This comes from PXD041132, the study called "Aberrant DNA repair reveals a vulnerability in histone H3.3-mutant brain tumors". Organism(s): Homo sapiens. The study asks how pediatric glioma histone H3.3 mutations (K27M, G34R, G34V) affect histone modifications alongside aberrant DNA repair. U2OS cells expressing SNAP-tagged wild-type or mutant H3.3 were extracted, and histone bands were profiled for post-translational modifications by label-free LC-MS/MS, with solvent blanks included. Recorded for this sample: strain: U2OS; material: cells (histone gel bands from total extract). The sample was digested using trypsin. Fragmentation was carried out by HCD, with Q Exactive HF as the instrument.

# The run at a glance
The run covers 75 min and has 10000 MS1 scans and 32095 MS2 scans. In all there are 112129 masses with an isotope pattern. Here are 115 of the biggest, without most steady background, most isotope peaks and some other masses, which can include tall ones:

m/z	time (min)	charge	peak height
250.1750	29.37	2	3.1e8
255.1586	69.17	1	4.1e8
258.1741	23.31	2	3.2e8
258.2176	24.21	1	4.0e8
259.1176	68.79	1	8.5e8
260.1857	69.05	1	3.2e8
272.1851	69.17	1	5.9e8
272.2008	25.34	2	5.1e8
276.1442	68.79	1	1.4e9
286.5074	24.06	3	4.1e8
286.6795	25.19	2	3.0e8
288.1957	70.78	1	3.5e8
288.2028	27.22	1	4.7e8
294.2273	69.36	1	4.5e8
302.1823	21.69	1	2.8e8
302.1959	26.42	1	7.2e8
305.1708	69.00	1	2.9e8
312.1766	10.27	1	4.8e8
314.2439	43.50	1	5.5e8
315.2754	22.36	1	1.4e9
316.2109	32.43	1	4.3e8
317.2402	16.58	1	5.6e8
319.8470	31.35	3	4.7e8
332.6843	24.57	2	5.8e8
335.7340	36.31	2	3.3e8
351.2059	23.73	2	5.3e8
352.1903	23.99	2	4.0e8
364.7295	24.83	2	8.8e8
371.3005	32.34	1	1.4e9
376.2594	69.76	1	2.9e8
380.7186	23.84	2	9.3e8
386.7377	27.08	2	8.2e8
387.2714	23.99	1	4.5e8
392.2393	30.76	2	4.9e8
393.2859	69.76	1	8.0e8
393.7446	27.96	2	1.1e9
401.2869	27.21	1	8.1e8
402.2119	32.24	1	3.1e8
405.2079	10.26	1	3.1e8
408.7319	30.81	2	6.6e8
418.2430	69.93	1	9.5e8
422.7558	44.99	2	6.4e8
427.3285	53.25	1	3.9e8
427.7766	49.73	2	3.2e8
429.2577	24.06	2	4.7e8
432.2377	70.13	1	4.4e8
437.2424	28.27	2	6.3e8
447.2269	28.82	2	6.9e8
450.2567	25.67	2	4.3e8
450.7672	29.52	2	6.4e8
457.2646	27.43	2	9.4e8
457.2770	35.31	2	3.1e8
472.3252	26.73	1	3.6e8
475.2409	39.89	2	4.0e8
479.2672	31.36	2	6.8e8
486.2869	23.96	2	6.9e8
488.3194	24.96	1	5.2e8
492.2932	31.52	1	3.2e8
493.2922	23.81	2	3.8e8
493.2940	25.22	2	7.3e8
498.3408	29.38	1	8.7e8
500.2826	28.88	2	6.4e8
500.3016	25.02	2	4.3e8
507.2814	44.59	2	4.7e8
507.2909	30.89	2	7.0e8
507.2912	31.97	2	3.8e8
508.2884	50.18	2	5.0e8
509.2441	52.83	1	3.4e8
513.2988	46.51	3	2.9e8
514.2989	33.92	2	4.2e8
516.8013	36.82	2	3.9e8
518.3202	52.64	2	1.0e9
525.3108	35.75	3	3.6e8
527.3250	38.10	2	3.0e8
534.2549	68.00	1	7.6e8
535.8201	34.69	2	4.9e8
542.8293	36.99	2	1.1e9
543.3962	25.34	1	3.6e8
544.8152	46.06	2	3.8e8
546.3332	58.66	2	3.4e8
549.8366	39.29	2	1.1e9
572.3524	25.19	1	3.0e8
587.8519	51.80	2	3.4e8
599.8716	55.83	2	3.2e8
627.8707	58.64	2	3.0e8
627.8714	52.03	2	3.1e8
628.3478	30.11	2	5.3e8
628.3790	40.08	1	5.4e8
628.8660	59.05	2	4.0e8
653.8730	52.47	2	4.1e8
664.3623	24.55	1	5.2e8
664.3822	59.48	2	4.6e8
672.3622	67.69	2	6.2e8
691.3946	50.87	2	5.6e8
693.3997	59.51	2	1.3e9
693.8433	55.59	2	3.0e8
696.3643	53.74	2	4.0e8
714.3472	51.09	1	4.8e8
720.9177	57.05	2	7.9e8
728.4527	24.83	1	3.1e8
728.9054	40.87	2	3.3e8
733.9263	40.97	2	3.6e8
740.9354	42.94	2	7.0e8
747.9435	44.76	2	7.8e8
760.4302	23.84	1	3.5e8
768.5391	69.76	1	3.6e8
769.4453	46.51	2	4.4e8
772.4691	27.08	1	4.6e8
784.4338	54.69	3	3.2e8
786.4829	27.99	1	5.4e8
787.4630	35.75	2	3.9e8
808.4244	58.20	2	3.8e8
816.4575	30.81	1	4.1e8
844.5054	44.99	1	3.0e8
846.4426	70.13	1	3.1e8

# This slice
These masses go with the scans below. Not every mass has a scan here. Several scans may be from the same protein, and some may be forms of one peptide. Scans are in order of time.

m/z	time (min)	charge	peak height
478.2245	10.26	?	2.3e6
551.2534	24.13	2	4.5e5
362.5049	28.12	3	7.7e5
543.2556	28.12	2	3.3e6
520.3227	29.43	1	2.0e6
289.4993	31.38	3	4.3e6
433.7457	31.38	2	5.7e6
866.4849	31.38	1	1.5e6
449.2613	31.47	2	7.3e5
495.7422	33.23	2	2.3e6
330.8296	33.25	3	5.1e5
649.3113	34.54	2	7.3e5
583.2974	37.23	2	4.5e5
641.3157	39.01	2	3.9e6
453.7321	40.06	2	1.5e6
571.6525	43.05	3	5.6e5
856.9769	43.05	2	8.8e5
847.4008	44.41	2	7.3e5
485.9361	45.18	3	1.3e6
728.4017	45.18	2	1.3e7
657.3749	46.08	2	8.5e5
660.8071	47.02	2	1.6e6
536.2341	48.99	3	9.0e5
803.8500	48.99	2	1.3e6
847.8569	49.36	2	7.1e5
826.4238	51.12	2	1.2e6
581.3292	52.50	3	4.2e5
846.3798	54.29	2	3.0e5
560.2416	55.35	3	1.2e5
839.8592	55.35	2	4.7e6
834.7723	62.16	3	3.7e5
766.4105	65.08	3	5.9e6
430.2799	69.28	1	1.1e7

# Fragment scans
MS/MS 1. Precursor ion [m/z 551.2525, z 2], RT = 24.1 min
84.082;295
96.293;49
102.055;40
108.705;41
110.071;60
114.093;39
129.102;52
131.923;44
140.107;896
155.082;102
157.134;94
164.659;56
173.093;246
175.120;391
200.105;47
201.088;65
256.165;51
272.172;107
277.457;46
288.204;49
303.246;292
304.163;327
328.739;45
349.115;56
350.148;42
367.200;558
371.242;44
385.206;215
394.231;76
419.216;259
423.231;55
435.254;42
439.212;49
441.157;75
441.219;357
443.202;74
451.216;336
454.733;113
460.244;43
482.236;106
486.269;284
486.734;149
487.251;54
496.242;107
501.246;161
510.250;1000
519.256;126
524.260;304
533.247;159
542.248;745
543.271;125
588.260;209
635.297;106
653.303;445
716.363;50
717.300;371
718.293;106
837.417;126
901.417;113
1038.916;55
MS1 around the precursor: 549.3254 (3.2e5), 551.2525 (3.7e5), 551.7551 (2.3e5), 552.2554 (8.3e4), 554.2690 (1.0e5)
Peak labels: 102.06: a1 | 110.07: immonium H | 173.09: a2 | 175.12: y1 | 201.09: b2 | 256.17: internal-AK(prop) | 304.16: y2 | 350.15: y5-H2O(2+) | 367.20: b3-H2O | 385.21: b3 | 419.22: y6-CH4SO(2+) | 441.22: y3 | 451.22: y6(2+) | 454.73: y7-CH4SO(2+) | 486.73: y7(2+) | 496.24: b4-H2O | 519.26: parent-CH4SO(2+) | 524.26: y4-CH4SO | 542.25: parent-H2O(2+) | 588.26: y4 | 653.30: y5-CH4SO | 717.30: y5 | 901.42: y6
ID: EAK(prop)EM(ox)HER (90%)
Source protein: DnaJ homolog subfamily C member 8 (DNAJC8, O75937)

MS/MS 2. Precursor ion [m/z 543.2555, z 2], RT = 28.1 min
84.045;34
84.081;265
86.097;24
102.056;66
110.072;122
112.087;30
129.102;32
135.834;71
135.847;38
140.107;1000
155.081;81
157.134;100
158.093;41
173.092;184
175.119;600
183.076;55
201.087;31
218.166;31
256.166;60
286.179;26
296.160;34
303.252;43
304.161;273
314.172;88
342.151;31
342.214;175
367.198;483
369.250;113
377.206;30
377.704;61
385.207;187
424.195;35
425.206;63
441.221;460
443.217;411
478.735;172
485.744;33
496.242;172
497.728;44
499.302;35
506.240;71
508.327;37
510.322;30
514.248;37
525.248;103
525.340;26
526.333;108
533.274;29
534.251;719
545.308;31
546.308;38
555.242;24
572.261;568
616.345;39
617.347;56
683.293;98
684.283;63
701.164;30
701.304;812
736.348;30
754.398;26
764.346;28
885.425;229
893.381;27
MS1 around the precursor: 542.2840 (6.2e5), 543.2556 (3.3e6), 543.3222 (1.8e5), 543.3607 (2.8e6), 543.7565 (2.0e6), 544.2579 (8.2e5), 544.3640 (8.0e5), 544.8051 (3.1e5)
Relative to scan 1, this peptide measures about 15.99 Da lighter. Recurring here: that scan's b2, b3, y1, y2 and y3. Moved by the same mass, divided by the ion's charge: that scan's y4 to 572.26, y5 to 701.30, y6 to 885.43, y6(2+) to 443.22, y7(2+) to 478.74.
Peak labels: 84.05: immonium E-H2O | 102.06: a1 | 110.07: immonium H | 112.09: immonium R-NH3 | 158.09: y1-NH3 | 173.09: a2 | 175.12: y1 | 183.08: b2-H2O | 201.09: b2 | 256.17: internal-AK(prop) | 286.18: internal-K(prop)E-CO | 296.16: internal-K(prop)E-H2O | 304.16: y2 | 314.17: internal-K(prop)E | 342.15: y5-H2O(2+) | 367.20: b3-H2O | 385.21: b3 | 424.20: y3-NH3 | 441.22: y3 | 443.22: y6(2+) | 478.74: y7(2+) | 496.24: b4-H2O | 514.25: b4 | 534.25: parent-H2O(2+) | 572.26: y4 | 683.29: y5-H2O | 684.28: y5-NH3 | 701.30: y5 | 764.35: b6-H2O | 885.43: y6 | 893.38: b7-H2O
ID: EAK(prop)EMHER (90%)
Source protein: DnaJ homolog subfamily C member 8 (DNAJC8, O75937)

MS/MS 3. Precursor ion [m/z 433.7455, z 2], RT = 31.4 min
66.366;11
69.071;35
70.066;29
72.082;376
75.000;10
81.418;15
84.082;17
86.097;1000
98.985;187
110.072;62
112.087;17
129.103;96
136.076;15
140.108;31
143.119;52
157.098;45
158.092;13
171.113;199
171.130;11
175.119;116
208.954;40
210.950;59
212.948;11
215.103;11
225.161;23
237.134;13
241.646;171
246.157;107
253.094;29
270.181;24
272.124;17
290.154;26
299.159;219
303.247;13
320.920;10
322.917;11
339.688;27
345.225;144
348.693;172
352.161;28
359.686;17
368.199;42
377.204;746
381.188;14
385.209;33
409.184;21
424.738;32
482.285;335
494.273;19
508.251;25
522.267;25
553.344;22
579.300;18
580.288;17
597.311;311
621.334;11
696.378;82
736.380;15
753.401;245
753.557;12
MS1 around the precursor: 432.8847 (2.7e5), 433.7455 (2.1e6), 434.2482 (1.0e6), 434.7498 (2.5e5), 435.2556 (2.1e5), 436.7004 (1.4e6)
Peak labels: 72.08: immonium V | 86.10: immonium L/I | 110.07: immonium H | 112.09: immonium R-NH3 | 129.10: internal-GV-CO | 143.12: a2 | 157.10: internal-GV | 158.09: y1-NH3 | 171.11: b2 | 175.12: y1 | 215.10: internal-VD | 237.13: internal-HV | 241.65: y4(2+) | 246.16: y2 | 253.09: internal-DH | 270.18: b3 | 272.12: internal-GVD | 290.15: y5-H2O(2+) | 299.16: y5(2+) | 339.69: y6-H2O(2+) | 345.23: y3 | 348.69: y6(2+) | 352.16: internal-VDH | 368.20: y7-H2O(2+) | 377.20: y7(2+) | 385.21: b4 | 409.18: internal-GVDH | 424.74: parent-H2O(2+) | 482.29: y4 | 494.27: a5 | 522.27: b5 | 579.30: y5-H2O | 580.29: y5-NH3 | 597.31: y5 | 621.33: b6 | 696.38: y6 | 736.38: y7-NH3 | 753.40: y7
ID: IGVDHVAR (99%)
Source protein: COP9 signalosome complex subunit 6 (COPS6, Q7L5N1)

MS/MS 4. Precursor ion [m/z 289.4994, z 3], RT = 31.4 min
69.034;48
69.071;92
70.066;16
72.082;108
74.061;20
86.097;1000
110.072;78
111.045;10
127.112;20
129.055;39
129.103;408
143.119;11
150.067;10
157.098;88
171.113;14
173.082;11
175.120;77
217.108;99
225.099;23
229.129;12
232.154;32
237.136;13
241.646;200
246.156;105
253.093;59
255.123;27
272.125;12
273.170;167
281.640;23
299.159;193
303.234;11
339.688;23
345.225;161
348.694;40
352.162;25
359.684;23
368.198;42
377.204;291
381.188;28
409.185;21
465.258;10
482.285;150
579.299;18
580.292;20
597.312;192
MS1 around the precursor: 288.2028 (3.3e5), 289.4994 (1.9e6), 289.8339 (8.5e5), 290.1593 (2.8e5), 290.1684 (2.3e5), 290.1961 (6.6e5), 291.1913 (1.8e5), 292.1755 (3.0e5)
The same neutral mass as scan 3, at another charge and at about the same time. The peaks in common include scan 3's y2, y3, y4, y4(2+), y5, y5(2+), y6(2+) and y7(2+).
Peak labels: 72.08: immonium V | 86.10: immonium L/I | 110.07: immonium H | 129.10: internal-GV-CO | 143.12: a2 | 157.10: internal-GV | 171.11: b2 | 175.12: y1 | 225.10: internal-DH-CO | 229.13: y2-NH3 | 237.14: internal-HV | 241.65: y4(2+) | 246.16: y2 | 253.09: internal-DH | 272.13: internal-GVD | 299.16: y5(2+) | 339.69: y6-H2O(2+) | 345.23: y3 | 348.69: y6(2+) | 352.16: internal-VDH | 368.20: y7-H2O(2+) | 377.20: y7(2+) | 409.19: internal-GVDH | 465.26: y4-NH3 | 482.29: y4 | 579.30: y5-H2O | 597.31: y5
ID: IGVDHVAR (99%)
Source protein: COP9 signalosome complex subunit 6 (COPS6, Q7L5N1)

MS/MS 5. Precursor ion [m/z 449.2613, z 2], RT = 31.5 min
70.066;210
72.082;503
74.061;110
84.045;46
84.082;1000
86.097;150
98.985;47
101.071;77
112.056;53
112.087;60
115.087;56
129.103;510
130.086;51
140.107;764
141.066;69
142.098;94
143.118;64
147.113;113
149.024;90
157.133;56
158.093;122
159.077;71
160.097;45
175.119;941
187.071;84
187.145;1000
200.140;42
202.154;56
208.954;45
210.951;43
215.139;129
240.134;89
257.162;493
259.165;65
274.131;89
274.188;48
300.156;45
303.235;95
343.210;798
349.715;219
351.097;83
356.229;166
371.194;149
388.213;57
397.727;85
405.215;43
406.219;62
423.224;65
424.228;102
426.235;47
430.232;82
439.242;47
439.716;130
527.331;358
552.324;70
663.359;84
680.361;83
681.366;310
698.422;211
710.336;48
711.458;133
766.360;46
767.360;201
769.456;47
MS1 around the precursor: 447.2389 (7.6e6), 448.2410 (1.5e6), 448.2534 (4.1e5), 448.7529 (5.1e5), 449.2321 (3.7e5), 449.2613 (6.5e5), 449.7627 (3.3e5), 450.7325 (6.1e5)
Peak labels: 70.07: immonium P | 112.09: immonium R-NH3 | 158.09: y1-NH3 | 159.08: a2 | 175.12: y1 | 187.07: b2 | 343.21: y3 | 356.23: y5(2+) | 371.19: b3 | 527.33: y4 | 711.46: y5
ID: ADK(prop)K(prop)PAR (90%)
Source protein: Histone H1.10 (H1-10, Q92522)

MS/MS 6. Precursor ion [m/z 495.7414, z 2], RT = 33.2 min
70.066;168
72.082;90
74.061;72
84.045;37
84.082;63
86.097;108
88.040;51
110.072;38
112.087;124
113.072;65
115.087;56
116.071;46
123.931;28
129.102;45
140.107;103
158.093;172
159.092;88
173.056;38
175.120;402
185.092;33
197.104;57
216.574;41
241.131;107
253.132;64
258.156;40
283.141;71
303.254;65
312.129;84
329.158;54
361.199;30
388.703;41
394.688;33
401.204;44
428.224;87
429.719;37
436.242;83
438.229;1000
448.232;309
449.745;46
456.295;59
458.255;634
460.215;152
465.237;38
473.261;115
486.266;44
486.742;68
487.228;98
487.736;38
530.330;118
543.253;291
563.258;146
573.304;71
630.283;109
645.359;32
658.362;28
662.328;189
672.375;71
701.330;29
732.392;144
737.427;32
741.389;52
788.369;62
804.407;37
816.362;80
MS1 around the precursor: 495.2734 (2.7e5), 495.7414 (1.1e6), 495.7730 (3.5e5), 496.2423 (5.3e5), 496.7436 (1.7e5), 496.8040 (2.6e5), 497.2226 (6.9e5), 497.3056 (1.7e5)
Peak labels: 72.08: immonium V | 88.04: a1 | 112.09: immonium R-NH3 | 158.09: y1-NH3 | 159.09: immonium W | 173.06: b2 | 175.12: y1 | 312.13: b3-NH3 | 329.16: b3 | 361.20: y2 | 401.20: y6-NH3(2+) | 428.22: b4 | 429.72: y7-NH3(2+) | 438.23: y7(2+) | 448.23: y3 | 486.74: parent-H2O(2+) | 487.23: parent-NH3(2+) | 543.25: b5 | 563.26: y4 | 630.28: b6 | 662.33: y5 | 788.37: a7 | 816.36: b7
ID: DGRVDSWR (99%)
Source protein: DnaJ homolog subfamily C member 8 (DNAJC8, O75937)

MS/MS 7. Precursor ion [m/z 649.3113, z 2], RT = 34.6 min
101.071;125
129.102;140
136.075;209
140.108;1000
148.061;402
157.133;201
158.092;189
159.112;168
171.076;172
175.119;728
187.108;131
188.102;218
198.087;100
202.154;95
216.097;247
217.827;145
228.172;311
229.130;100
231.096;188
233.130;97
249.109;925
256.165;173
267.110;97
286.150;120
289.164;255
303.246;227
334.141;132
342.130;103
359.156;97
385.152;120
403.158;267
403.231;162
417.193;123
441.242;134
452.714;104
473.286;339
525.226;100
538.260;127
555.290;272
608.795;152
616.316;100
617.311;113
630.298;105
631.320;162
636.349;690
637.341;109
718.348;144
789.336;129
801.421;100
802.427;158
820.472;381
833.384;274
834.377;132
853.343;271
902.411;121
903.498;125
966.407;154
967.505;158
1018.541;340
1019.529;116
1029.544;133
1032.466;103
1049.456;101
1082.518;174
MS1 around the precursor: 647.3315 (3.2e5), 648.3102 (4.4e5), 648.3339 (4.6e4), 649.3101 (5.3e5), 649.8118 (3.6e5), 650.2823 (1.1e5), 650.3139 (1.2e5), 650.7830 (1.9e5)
Peak labels: 136.08: immonium Y | 158.09: y1-NH3 | 175.12: y1 | 188.10: a2 | 198.09: b2-H2O | 216.10: b2 | 289.16: y2 | 473.29: y3 | 636.35: y4 | 820.47: y5 | 967.51: y6 | 1018.54: y7-CH4SO | 1082.52: y7
ID: NTDM(ox)K(prop)YK(prop)NR (90%)
Source protein: Transcription elongation factor A protein 1 (TCEA1, P23193) (or a close relative)

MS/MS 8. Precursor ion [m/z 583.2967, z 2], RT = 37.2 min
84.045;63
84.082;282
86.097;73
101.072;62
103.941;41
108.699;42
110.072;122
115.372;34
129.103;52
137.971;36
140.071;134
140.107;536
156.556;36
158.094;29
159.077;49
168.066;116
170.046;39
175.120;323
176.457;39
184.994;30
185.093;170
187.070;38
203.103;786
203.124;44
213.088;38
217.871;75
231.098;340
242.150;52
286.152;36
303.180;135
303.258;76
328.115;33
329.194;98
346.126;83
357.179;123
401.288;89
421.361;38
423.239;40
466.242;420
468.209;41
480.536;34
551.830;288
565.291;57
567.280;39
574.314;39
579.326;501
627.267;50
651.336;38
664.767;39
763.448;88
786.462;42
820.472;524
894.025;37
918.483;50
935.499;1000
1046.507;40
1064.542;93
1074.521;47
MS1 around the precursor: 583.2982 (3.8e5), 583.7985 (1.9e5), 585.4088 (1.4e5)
Peak labels: 84.05: immonium E-H2O | 86.10: immonium L/I | 101.07: immonium Q | 158.09: y1-NH3 | 175.12: y1 | 203.10: a2 | 213.09: b2-H2O | 231.10: b2 | 242.15: internal-GK(prop) | 286.15: y2-NH3 | 303.18: y2 | 328.12: b3-H2O | 346.13: b3 | 357.18: internal-DGK(prop) | 466.24: y3 | 579.33: y4 | 763.45: y5 | 820.47: y6 | 935.50: y7 | 1064.54: y8
ID: TEDGK(prop)IYQR (90%)
Source protein: Succinate dehydrogenase [ubiquinone] flavoprotein subunit, mitochondrial (SDHA, P31040)

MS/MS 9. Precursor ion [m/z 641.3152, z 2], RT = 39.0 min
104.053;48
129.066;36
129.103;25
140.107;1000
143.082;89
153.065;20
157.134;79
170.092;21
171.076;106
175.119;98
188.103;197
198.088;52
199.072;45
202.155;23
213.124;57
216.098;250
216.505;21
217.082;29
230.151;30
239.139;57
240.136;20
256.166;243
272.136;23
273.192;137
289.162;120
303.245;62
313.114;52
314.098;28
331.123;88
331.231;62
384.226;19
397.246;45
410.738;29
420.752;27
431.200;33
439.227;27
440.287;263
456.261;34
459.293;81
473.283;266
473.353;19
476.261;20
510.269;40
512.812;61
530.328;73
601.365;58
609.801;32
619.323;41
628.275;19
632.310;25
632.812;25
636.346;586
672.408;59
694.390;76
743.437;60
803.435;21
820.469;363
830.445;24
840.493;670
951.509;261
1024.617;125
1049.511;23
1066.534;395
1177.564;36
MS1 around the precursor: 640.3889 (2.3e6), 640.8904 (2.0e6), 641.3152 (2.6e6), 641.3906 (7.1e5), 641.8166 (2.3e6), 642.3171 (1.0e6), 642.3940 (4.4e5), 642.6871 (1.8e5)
Relative to scan 7, this peptide measures about 15.99 Da lighter. The peaks in common include that scan's b2, y1, y2, y3, y4 and y5. Moved by the same mass: that scan's y6 to 951.51, y7 to 1066.53.
Peak labels: 104.05: immonium M | 175.12: y1 | 188.10: a2 | 198.09: b2-H2O | 199.07: b2-NH3 | 216.10: b2 | 217.08: internal-TD | 272.14: y2-NH3 | 289.16: y2 | 313.11: b3-H2O | 314.10: b3-NH3 | 331.12: b3 | 410.74: y5(2+) | 456.26: y3-NH3 | 473.28: y3 | 476.26: y6(2+) | 619.32: y4-NH3 | 628.28: b5-H2O | 632.31: parent-H2O(2+) | 632.81: parent-H2O(2+)+i | 636.35: y4 | 803.44: y5-NH3 | 820.47: y5 | 951.51: y6 | 1049.51: y7-NH3 | 1066.53: y7
ID: NTDMK(prop)YK(prop)NR (90%)
Source protein: Transcription elongation factor A protein 1 (TCEA1, P23193) (or a close relative)

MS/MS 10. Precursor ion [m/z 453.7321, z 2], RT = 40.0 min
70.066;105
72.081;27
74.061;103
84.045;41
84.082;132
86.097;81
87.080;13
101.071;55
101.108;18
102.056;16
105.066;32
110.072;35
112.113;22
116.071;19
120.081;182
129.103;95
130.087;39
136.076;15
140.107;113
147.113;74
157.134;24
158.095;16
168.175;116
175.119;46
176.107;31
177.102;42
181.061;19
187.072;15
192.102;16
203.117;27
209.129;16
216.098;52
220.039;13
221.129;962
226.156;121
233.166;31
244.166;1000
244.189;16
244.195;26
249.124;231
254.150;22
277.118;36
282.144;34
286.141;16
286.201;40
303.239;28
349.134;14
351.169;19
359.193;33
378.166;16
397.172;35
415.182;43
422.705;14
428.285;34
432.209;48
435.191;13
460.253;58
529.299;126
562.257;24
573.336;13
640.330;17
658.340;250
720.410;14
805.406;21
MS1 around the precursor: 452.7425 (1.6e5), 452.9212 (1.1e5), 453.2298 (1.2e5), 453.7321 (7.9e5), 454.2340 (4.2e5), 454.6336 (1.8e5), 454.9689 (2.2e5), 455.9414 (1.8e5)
Peak labels: 70.07: immonium P | 74.06: a1 | 84.05: immonium E-H2O | 84.08: immonium K-NH3 | 86.10: immonium L/I | 101.11: immonium K | 102.06: immonium E | 120.08: immonium F | 129.10: y1-H2O | 130.09: y1-NH3 | 147.11: y1 | 187.07: internal-EG | 221.13: a2 | 226.16: y2-H2O | 244.17: y2 | 249.12: b2 | 277.12: internal-FE | 286.14: internal-GID | 359.19: y3 | 378.17: b3 | 415.18: internal-EGID | 435.19: b4 | 529.30: y5 | 640.33: y6-H2O | 658.34: y6 | 805.41: y7
ID: TFEGIDPK (99%)
Source protein: Rab GDP dissociation inhibitor beta (GDI2, P50395)

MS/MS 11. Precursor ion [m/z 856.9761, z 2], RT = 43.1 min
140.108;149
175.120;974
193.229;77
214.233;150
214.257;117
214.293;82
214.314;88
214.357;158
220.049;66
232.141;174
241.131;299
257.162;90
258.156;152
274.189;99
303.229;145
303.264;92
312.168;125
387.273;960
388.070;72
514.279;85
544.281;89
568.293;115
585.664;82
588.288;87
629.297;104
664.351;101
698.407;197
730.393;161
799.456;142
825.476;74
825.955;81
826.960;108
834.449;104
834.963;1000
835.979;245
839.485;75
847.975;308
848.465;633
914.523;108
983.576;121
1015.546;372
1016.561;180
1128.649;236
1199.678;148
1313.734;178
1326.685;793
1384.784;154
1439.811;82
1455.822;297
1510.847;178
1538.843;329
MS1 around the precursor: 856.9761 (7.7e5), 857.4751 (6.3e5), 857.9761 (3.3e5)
Peak labels: 175.12: y1 | 241.13: b2-NH3 | 257.16: y2-NH3 | 258.16: b2 | 274.19: y2 | 312.17: b3-NH3 | 387.27: y3 | 514.28: b5 | 568.29: b6-NH3 | 698.41: b7 | 730.39: y6 | 799.46: b8 | 847.98: parent-H2O(2+) | 848.47: parent-NH3(2+) | 914.52: y7 | 983.58: b9 | 1015.55: y8 | 1128.65: y9 | 1199.68: y10 | 1313.73: y11 | 1326.69: b12 | 1384.78: y12 | 1455.82: y13 | 1510.85: a14 | 1538.84: b14
ID: TRAANAITK(prop)NNDLVR (90%)
Source protein: Tropomodulin-3 (TMOD3, Q9NYL9)

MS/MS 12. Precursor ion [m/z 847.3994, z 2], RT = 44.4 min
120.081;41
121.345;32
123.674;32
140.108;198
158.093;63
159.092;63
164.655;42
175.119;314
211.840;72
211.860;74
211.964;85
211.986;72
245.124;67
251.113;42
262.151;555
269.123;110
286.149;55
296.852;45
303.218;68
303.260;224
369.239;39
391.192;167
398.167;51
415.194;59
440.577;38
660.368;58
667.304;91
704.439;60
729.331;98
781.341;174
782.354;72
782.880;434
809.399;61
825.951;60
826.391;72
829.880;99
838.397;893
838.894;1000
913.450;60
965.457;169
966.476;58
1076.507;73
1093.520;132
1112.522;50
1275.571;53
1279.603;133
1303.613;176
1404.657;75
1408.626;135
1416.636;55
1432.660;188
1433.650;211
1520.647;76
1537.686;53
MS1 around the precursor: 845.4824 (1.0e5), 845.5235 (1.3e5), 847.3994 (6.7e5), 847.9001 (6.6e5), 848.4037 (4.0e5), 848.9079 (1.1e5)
Peak labels: 120.08: immonium F | 158.09: y1-NH3 | 159.09: immonium W | 175.12: y1 | 245.12: y2-NH3 | 262.15: y2 | 269.12: b2-NH3 | 286.15: b2 | 391.19: y3 | 398.17: b3-NH3 | 415.19: b3 | 667.30: y5 | 729.33: b5 | 781.34: y6 | 782.88: y11(2+) | 838.40: parent-H2O(2+) | 838.89: parent-NH3(2+) | 913.45: b6 | 965.46: y7 | 1076.51: y8-NH3 | 1093.52: y8 | 1279.60: y9 | 1303.61: b9 | 1404.66: a10 | 1408.63: y10 | 1432.66: b10
ID: EREWQK(prop)NFEESR (90%)
Source protein: DnaJ homolog subfamily C member 8 (DNAJC8, O75937)

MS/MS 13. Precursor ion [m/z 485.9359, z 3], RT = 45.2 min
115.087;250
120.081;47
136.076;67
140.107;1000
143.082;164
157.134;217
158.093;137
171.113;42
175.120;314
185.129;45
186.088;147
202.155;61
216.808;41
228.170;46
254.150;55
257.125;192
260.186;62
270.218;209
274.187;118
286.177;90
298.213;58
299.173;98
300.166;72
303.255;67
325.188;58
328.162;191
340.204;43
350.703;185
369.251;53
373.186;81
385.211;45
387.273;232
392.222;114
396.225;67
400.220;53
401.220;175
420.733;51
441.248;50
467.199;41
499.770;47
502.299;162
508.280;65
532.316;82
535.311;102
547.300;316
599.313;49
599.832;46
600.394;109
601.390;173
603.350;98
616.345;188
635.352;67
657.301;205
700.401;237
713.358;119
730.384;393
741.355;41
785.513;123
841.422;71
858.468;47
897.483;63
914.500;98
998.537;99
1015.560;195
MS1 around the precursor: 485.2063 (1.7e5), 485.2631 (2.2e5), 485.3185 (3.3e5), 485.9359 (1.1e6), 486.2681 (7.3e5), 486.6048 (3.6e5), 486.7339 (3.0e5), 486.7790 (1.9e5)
Compared with scan 11, this peptide measures about 257.15 Da lighter. The peaks in common include scan 11's y1, y2, y3, y6 and y8. Moved by the same mass: scan 11's b5 to 257.13 (b3 here), b7 to 441.25 (b5 here).
Peak labels: 115.09: a2 | 143.08: b2 | 158.09: y1-NH3 | 175.12: y1 | 257.13: b3 | 274.19: y2 | 286.18: internal-AIT | 299.17: internal-NAI | 300.17: y5-NH3(2+) | 328.16: b4 | 387.27: y3 | 400.22: internal-TK(prop)N | 420.73: b8(2+) | 441.25: b5 | 499.77: y8-NH3(2+) | 502.30: y4 | 508.28: y8(2+) | 599.31: y5-NH3 | 616.35: y5 | 713.36: y6-NH3 | 730.38: y6 | 897.48: y7-NH3 | 914.50: y7 | 998.54: y8-NH3 | 1015.56: y8
ID: AANAITK(prop)NNDLVR (90%)
Source protein: Tropomodulin-3 (TMOD3, Q9NYL9)

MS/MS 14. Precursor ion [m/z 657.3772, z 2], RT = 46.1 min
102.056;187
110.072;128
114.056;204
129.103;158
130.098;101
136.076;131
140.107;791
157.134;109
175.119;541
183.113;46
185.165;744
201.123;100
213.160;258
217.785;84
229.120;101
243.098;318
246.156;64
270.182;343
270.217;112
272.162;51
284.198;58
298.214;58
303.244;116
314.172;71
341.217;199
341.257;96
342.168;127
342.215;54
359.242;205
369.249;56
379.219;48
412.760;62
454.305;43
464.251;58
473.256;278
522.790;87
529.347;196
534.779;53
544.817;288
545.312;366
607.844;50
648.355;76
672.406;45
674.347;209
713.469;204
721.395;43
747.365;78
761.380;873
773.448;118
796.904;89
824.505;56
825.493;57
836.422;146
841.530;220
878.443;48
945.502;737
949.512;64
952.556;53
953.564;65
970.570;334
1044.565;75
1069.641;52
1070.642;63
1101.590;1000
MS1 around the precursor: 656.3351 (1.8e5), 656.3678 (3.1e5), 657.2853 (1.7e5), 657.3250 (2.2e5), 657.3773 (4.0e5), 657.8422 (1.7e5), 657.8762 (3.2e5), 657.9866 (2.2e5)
Peak labels: 102.06: immonium E | 175.12: y1 | 185.17: a2 | 213.16: b2 | 246.16: y2 | 270.18: b3 | 272.16: internal-K(prop)S | 284.20: internal-VK(prop) | 314.17: internal-EIA | 341.22: internal-GVK(prop) | 341.26: a4 | 342.22: y3-NH3 | 359.24: y3 | 369.25: b4 | 454.31: internal-IGVK(prop) | 464.25: y8-H2O(2+) | 473.26: y8(2+) | 522.79: y9(2+) | 545.31: y5 | 607.84: y11(2+) | 674.35: y6 | 761.38: y7 | 945.50: y8 | 1044.57: y9 | 1101.59: y10
ID: VIGVK(prop)SEGEIAR (90%)
Source protein: Rab GDP dissociation inhibitor beta (GDI2, P50395)

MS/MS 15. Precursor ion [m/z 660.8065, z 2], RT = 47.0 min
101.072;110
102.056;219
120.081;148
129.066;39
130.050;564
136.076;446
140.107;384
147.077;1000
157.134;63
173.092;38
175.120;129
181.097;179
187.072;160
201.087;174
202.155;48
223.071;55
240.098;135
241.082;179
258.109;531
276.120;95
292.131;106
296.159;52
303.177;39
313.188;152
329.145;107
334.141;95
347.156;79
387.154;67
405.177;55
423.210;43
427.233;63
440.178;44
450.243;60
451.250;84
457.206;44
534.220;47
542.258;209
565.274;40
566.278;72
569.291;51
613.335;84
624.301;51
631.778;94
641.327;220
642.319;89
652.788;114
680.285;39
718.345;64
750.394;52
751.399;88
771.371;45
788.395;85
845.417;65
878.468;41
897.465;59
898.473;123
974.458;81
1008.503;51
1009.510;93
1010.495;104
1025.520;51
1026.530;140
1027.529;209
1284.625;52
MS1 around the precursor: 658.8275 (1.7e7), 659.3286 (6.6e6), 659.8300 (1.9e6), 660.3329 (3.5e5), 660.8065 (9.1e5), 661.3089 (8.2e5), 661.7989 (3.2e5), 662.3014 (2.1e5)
Peak labels: 101.07: immonium Q | 102.06: immonium E | 120.08: immonium F | 129.07: y1-H2O | 130.05: y1-NH3 | 147.08: y1 | 157.13: a1 | 173.09: internal-EA-CO | 187.07: internal-GE | 201.09: internal-EA | 258.11: y2-H2O | 276.12: y2 | 296.16: b2-NH3 | 313.19: b2 | 329.15: y3-H2O | 334.14: internal-FGE | 347.16: y3 | 387.15: internal-GEAE | 405.18: internal-FGEA | 423.21: b7(2+) | 427.23: b3 | 457.21: internal-QNDV | 542.26: b4 | 613.34: a5 | 624.30: b5-NH3 | 641.33: b5 | 680.29: y6 | 771.37: b6-NH3 | 788.40: b6 | 845.42: b7 | 974.46: b8
ID: K(prop)QNDVFGEAEQ (80%) or (prop)-KQNDVFGEAEQ (10%)
Source protein: Rab GDP dissociation inhibitor alpha (GDI1, P31150)

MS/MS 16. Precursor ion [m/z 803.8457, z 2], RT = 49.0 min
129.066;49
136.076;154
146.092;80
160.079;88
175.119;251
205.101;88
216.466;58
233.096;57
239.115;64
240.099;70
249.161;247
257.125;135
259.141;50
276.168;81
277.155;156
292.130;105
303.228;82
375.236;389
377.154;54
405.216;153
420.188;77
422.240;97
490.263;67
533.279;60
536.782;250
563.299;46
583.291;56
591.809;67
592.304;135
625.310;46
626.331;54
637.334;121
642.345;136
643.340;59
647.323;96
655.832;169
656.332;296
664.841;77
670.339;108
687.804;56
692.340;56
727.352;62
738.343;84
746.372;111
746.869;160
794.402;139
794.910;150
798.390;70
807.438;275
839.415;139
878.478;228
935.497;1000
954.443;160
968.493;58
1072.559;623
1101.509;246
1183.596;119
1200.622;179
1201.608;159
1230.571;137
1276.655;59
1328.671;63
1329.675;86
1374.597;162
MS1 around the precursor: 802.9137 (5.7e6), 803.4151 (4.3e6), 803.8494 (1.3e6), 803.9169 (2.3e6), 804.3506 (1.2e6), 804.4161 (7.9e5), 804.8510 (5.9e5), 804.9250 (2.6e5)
Peak labels: 175.12: y1 | 205.10: a2 | 233.10: b2 | 377.15: b4 | 563.30: y4 | 687.80: y11(2+) | 692.34: y5 | 839.42: y6 | 954.44: y7 | 1101.51: y8 | 1374.60: y11
ID: MTGSEFDFEEMKR (90%)
Source protein: Rab GDP dissociation inhibitor beta (GDI2, P50395)
Probably co-isolated: LYQQHGAGLFDVTR [z=2] - 276.17: y2 | 277.16: b2 | 375.24: y3 | 405.22: b3 | 490.26: y4 | 637.33: y5 | 727.35: b6 | 798.39: b7 | 807.44: y7 | 878.48: y8 | 935.50: y9 | 968.49: b9 | 1072.56: y10 | 1200.62: y11 | 1328.67: y12

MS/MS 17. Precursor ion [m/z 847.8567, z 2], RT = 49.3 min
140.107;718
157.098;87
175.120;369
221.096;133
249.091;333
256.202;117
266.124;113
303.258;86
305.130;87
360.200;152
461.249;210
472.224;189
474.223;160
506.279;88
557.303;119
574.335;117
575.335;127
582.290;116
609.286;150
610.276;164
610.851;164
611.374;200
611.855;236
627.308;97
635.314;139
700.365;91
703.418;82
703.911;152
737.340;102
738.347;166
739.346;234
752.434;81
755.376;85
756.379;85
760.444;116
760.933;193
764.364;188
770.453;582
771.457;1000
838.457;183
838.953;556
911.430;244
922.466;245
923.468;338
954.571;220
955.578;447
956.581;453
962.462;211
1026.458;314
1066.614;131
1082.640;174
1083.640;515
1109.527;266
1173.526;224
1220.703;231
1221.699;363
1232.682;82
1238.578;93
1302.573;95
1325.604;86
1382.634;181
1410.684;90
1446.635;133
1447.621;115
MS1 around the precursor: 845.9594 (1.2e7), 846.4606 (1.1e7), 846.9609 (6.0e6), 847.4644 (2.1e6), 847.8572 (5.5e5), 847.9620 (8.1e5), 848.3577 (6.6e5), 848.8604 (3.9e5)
Peak labels: 175.12: y1 | 221.10: a2 | 249.09: b2 | 506.28: y3 | 635.31: y4 | 764.36: y5 | 911.43: y6 | 1026.46: y7 | 1173.53: y8 | 1302.57: y9 | 1446.64: y11
ID: M(ox)TGSEFDFEEMK(lac)R (75%)
Source protein: Rab GDP dissociation inhibitor beta (GDI2, P50395), if the peptide is right

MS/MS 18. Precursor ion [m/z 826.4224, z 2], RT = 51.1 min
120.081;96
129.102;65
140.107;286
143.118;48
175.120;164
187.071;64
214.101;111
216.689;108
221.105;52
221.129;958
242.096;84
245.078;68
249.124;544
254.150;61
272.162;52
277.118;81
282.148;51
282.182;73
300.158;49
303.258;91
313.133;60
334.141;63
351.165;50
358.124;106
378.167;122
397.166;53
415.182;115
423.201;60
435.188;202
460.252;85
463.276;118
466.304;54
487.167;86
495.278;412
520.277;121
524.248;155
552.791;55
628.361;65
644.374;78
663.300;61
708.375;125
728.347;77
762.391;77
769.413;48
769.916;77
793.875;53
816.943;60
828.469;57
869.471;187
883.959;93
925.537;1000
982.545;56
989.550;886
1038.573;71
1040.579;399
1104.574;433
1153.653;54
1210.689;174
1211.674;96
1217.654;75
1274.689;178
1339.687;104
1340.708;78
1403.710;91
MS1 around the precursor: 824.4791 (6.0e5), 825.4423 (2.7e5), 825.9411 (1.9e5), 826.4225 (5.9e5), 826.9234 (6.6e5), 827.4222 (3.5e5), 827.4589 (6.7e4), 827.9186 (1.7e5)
Relative to scan 10, this peptide measures about 745.38 Da heavier. Recurring here: that scan's b2, b3 and b4. Shifted by that mass: scan 10's y2 to 989.55 (y7 here), y3 to 1104.57 (y8 here), y5 to 1274.69 (y10 here), y6 to 1403.71 (y11 here).
Peak labels: 120.08: immonium F | 175.12: y1 | 187.07: internal-EG | 221.13: a2 | 249.12: b2 | 277.12: internal-FE | 282.18: internal-PK(prop) | 300.16: internal-EGI | 334.14: internal-FEG | 378.17: b3 | 415.18: internal-EGID | 423.20: y3 | 435.19: b4 | 460.25: y4-CH4SO | 463.28: y7-CH4SO(2+) | 466.30: internal-PK(prop)K(prop) | 495.28: y7(2+) | 524.25: y4 | 552.79: y8(2+) | 644.37: y5-CH4SO | 663.30: b6 | 708.38: y5 | 989.55: y7 | 1040.58: y8-CH4SO | 1104.57: y8 | 1153.65: y9-CH4SO | 1210.69: y10-CH4SO | 1217.65: y9 | 1274.69: y10 | 1403.71: y11
ID: TFEGIDPK(prop)K(prop)TTM(ox)R (90%)
Source protein: Rab GDP dissociation inhibitor beta (GDI2, P50395)

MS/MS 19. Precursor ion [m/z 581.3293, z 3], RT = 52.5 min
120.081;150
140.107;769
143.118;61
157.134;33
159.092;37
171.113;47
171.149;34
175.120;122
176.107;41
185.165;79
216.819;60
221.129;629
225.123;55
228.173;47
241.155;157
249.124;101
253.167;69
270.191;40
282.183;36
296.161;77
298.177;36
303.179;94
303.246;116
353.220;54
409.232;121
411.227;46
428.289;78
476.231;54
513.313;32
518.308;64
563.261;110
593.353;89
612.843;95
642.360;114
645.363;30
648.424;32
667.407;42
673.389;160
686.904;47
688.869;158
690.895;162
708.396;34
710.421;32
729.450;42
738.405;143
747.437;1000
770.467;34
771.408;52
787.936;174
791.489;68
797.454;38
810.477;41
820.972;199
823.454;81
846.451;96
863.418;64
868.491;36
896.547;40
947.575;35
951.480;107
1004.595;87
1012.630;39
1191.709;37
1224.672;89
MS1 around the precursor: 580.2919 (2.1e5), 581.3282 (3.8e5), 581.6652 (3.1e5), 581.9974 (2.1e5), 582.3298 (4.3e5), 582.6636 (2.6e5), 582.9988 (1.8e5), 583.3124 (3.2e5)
Peak labels: 120.08: immonium F | 175.12: y1 | 221.13: a2 | 249.12: b2 | 270.19: internal-LR | 282.18: internal-PK(prop) | 303.18: y2 | 518.31: b4 | 563.26: y4 | 612.84: y9(2+) | 690.90: y10(2+) | 747.44: y11(2+) | 820.97: y12(2+) | 846.45: y6 | 896.55: b7 | 1224.67: y9
ID: TFLRPPK(prop)VK(prop)MEQR (85%)
Source protein: DnaJ homolog subfamily C member 8 (DNAJC8, O75937)

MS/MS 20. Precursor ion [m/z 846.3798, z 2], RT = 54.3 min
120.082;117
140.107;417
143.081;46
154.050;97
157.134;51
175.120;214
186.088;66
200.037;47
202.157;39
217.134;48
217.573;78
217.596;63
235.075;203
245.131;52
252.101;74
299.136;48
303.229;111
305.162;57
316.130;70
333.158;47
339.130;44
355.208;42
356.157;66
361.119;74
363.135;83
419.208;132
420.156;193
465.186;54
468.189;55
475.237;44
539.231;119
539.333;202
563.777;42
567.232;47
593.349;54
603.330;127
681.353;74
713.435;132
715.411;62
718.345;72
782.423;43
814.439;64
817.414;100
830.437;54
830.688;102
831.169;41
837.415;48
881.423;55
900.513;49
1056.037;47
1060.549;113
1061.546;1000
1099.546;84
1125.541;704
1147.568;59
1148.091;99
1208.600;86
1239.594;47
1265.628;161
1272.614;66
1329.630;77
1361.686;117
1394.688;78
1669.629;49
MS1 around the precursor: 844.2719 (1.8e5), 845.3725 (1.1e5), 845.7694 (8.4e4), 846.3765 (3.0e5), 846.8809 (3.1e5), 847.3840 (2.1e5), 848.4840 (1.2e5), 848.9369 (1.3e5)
Peak labels: 120.08: immonium F | 175.12: y1 | 235.08: b2 | 299.14: b3-CH4SO | 333.16: internal-QGF | 356.16: b4-CH4SO | 363.14: b3 | 420.16: b4 | 603.33: y4 | 881.42: y6 | 1125.54: y8 | 1272.61: y9 | 1329.63: y10
ID: SM(ox)QGFPFYDK(lac)PMR (45%)
Source protein: U1 small nuclear ribonucleoprotein A (SNRPA, P09012), if the peptide is right

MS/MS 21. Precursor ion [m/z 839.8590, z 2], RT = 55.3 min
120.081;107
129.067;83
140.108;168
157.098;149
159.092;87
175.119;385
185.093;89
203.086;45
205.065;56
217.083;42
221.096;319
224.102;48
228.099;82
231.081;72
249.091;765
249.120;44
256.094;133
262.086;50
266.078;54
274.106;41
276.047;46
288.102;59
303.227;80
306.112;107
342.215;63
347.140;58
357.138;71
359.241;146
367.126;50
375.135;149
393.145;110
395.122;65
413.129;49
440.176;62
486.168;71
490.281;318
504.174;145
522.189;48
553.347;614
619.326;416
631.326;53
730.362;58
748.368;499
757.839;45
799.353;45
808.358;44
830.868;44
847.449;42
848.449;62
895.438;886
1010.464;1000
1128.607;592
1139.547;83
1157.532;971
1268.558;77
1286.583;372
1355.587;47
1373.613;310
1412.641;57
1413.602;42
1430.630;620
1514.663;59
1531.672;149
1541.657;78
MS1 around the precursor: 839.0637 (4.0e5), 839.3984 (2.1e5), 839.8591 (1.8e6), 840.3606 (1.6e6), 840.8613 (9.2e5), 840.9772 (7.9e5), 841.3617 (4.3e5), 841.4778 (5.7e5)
Peak labels: 120.08: immonium F | 175.12: y1 | 185.09: b2-CH4SO | 217.08: internal-SE | 221.10: a2 | 231.08: b2-H2O | 249.09: b2 | 256.09: internal-GSE-H2O | 274.11: internal-GSE | 288.10: b3-H2O | 306.11: b3 | 342.22: y2-NH3 | 359.24: y2 | 375.14: b4-H2O | 393.15: b4 | 490.28: y3 | 504.17: b5-H2O | 522.19: b5 | 619.33: y4 | 730.36: y5-H2O | 748.37: y5 | 895.44: y6 | 1010.46: y7 | 1157.53: y8 | 1268.56: y9-H2O | 1286.58: y9 | 1355.59: y10-H2O | 1373.61: y10 | 1413.60: y11-NH3 | 1430.63: y11 | 1514.66: y12-NH3 | 1531.67: y12
ID: M(ox)TGSEFDFEEMK(prop)R (90%)
Source protein: Rab GDP dissociation inhibitor beta (GDI2, P50395)

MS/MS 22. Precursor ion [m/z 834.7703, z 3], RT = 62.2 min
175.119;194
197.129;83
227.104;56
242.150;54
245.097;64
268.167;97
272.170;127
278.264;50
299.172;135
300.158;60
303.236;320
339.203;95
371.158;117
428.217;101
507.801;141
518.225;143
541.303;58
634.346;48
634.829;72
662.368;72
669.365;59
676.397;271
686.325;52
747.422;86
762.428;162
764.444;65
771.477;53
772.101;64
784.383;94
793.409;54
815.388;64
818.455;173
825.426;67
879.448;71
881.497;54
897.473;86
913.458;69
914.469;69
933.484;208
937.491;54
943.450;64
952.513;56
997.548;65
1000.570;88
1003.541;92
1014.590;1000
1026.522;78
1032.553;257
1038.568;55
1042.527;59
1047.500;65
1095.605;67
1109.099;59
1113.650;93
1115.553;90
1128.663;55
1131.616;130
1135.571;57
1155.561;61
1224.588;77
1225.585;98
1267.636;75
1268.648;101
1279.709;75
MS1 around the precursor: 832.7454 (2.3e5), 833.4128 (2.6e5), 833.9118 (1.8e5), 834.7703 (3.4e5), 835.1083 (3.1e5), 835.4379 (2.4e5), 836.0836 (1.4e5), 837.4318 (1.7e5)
Peak labels: 175.12: y1 | 197.13: internal-VP | 242.15: internal-IQ | 268.17: internal-PVA | 272.17: y2 | 299.17: b2 | 339.20: internal-PVAA | 428.22: b3 | 507.80: y10(2+) | 541.30: b4 | 669.37: b5 | 676.40: y6 | 686.33: b11-H2O(2+) | 747.42: y7 | 784.38: b6 | 793.41: b13(2+) | 818.46: y8 | 879.45: b7-H2O | 897.47: b7 | 997.55: y10-NH3 | 1014.59: y10 | 1026.52: b8 | 1113.65: y11 | 1155.56: b9 | 1224.59: b10-H2O | 1225.59: b10-NH3
ID: NK(prop)EIQDLEESFVPVAAPLGHPR (65%)
Source protein: Neugrin (NGRN, Q9NPE2), if the peptide is right

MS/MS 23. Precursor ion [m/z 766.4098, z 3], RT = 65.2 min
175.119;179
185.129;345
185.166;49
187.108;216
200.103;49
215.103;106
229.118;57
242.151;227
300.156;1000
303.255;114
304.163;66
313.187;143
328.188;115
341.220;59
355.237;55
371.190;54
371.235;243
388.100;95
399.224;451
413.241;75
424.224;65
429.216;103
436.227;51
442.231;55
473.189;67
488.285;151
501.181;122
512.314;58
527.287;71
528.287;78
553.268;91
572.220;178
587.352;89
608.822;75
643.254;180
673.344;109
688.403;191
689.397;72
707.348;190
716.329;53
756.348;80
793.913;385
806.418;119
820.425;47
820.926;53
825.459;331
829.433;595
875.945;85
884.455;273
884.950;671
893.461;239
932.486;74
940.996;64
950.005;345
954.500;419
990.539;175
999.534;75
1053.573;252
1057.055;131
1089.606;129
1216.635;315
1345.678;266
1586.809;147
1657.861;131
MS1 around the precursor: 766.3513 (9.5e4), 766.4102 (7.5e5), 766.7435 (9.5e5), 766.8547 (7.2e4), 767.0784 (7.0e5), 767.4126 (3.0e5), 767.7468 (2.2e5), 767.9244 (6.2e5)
Peak labels: 175.12: y1 | 185.13: b2 | 187.11: internal-DV-CO | 200.10: internal-QA | 215.10: internal-DV | 229.12: internal-LD | 242.15: internal-IQ | 300.16: b3 | 304.16: y2 | 313.19: internal-IQA | 328.19: internal-LDV | 341.22: internal-VIQ | 371.19: internal-GK(prop)E | 399.22: b4 | 413.24: internal-VK(prop)E | 442.23: internal-AGK(prop)E | 488.29: y3 | 512.31: b5 | 527.29: y8(2+) | 587.35: y4 | 608.82: y9(2+) | 673.34: y10(2+) | 688.40: y5 | 793.91: y12(2+) | 820.43: y13-H2O(2+) | 820.93: y13-NH3(2+) | 825.46: y6 | 829.43: y13(2+) | 884.46: y14-H2O(2+) | 884.95: y14-NH3(2+) | 893.46: y14(2+) | 941.00: y15-H2O(2+) | 950.01: y15(2+) | 954.50: y7 | 990.54: y16-H2O(2+) | 999.53: y16(2+) | 1053.57: y8 | 1057.06: y17(2+) | 1216.64: y9 | 1345.68: y10 | 1586.81: y12 | 1657.86: y13
ID: ALDVIQAGK(prop)EYVEHTVK(prop)ER (90%)
Source protein: DnaJ homolog subfamily C member 8 (DNAJC8, O75937)

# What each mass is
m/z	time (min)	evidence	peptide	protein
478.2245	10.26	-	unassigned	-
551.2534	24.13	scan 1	EAK(prop)EM(ox)HER	DNAJC8
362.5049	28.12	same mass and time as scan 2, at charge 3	EAK(prop)EMHER	DNAJC8
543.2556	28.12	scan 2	EAK(prop)EMHER	DNAJC8
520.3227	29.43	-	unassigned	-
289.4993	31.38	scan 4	IGVDHVAR	COPS6
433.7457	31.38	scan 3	IGVDHVAR	COPS6
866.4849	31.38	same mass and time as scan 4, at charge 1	IGVDHVAR	COPS6
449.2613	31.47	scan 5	ADK(prop)K(prop)PAR	H1-10
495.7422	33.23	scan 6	DGRVDSWR	DNAJC8
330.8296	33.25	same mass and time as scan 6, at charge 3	DGRVDSWR	DNAJC8
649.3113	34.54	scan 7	NTDM(ox)K(prop)YK(prop)NR	TCEA1 (or a close relative)
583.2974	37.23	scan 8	TEDGK(prop)IYQR	SDHA
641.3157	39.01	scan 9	NTDMK(prop)YK(prop)NR	TCEA1 (or a close relative)
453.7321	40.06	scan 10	TFEGIDPK	GDI2
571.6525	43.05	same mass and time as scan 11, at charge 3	TRAANAITK(prop)NNDLVR	TMOD3
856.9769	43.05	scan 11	TRAANAITK(prop)NNDLVR	TMOD3
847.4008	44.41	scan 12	EREWQK(prop)NFEESR	DNAJC8
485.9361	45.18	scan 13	AANAITK(prop)NNDLVR	TMOD3
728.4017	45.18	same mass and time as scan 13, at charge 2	AANAITK(prop)NNDLVR	TMOD3
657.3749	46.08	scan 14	VIGVK(prop)SEGEIAR	GDI2
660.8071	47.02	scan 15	K(prop)QNDVFGEAEQ (site uncertain)	GDI1
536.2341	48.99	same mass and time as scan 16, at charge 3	MTGSEFDFEEMKR	GDI2
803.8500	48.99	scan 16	MTGSEFDFEEMKR	GDI2
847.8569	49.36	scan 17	M(ox)TGSEFDFEEMK(lac)R (uncertain)	GDI2, if the peptide is right
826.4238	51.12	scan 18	TFEGIDPK(prop)K(prop)TTM(ox)R	GDI2
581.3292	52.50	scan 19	TFLRPPK(prop)VK(prop)MEQR	DNAJC8
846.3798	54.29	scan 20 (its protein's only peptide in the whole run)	SM(ox)QGFPFYDK(lac)PMR (only a guess)	SNRPA, if the peptide is right (rests on one peptide)
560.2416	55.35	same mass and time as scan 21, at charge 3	M(ox)TGSEFDFEEMK(prop)R	GDI2
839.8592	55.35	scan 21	M(ox)TGSEFDFEEMK(prop)R	GDI2
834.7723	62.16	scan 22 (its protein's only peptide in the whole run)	NK(prop)EIQDLEESFVPVAAPLGHPR (uncertain)	NGRN, if the peptide is right (rests on one peptide)
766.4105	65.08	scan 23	ALDVIQAGK(prop)EYVEHTVK(prop)ER	DNAJC8
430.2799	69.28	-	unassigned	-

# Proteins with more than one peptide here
- Scans 1, 2, 6, 12, 19 and 23: 5 peptides of DnaJ homolog subfamily C member 8 (DNAJC8, O75937). These scans cover residues 119-137, 181-188, 205-224 and 240-252 of its 253 residues.
- Scans 10, 14, 16, 18 and 21: 4 peptides of Rab GDP dissociation inhibitor beta (GDI2, P50395). These scans cover residues 157-169, 265-276 and 424-436 of its 445 residues. Scan 17 may belong here too.
- Scans 11 and 13: 2 peptides of Tropomodulin-3 (TMOD3, Q9NYL9). These scans cover residues 329-343 of its 352 residues.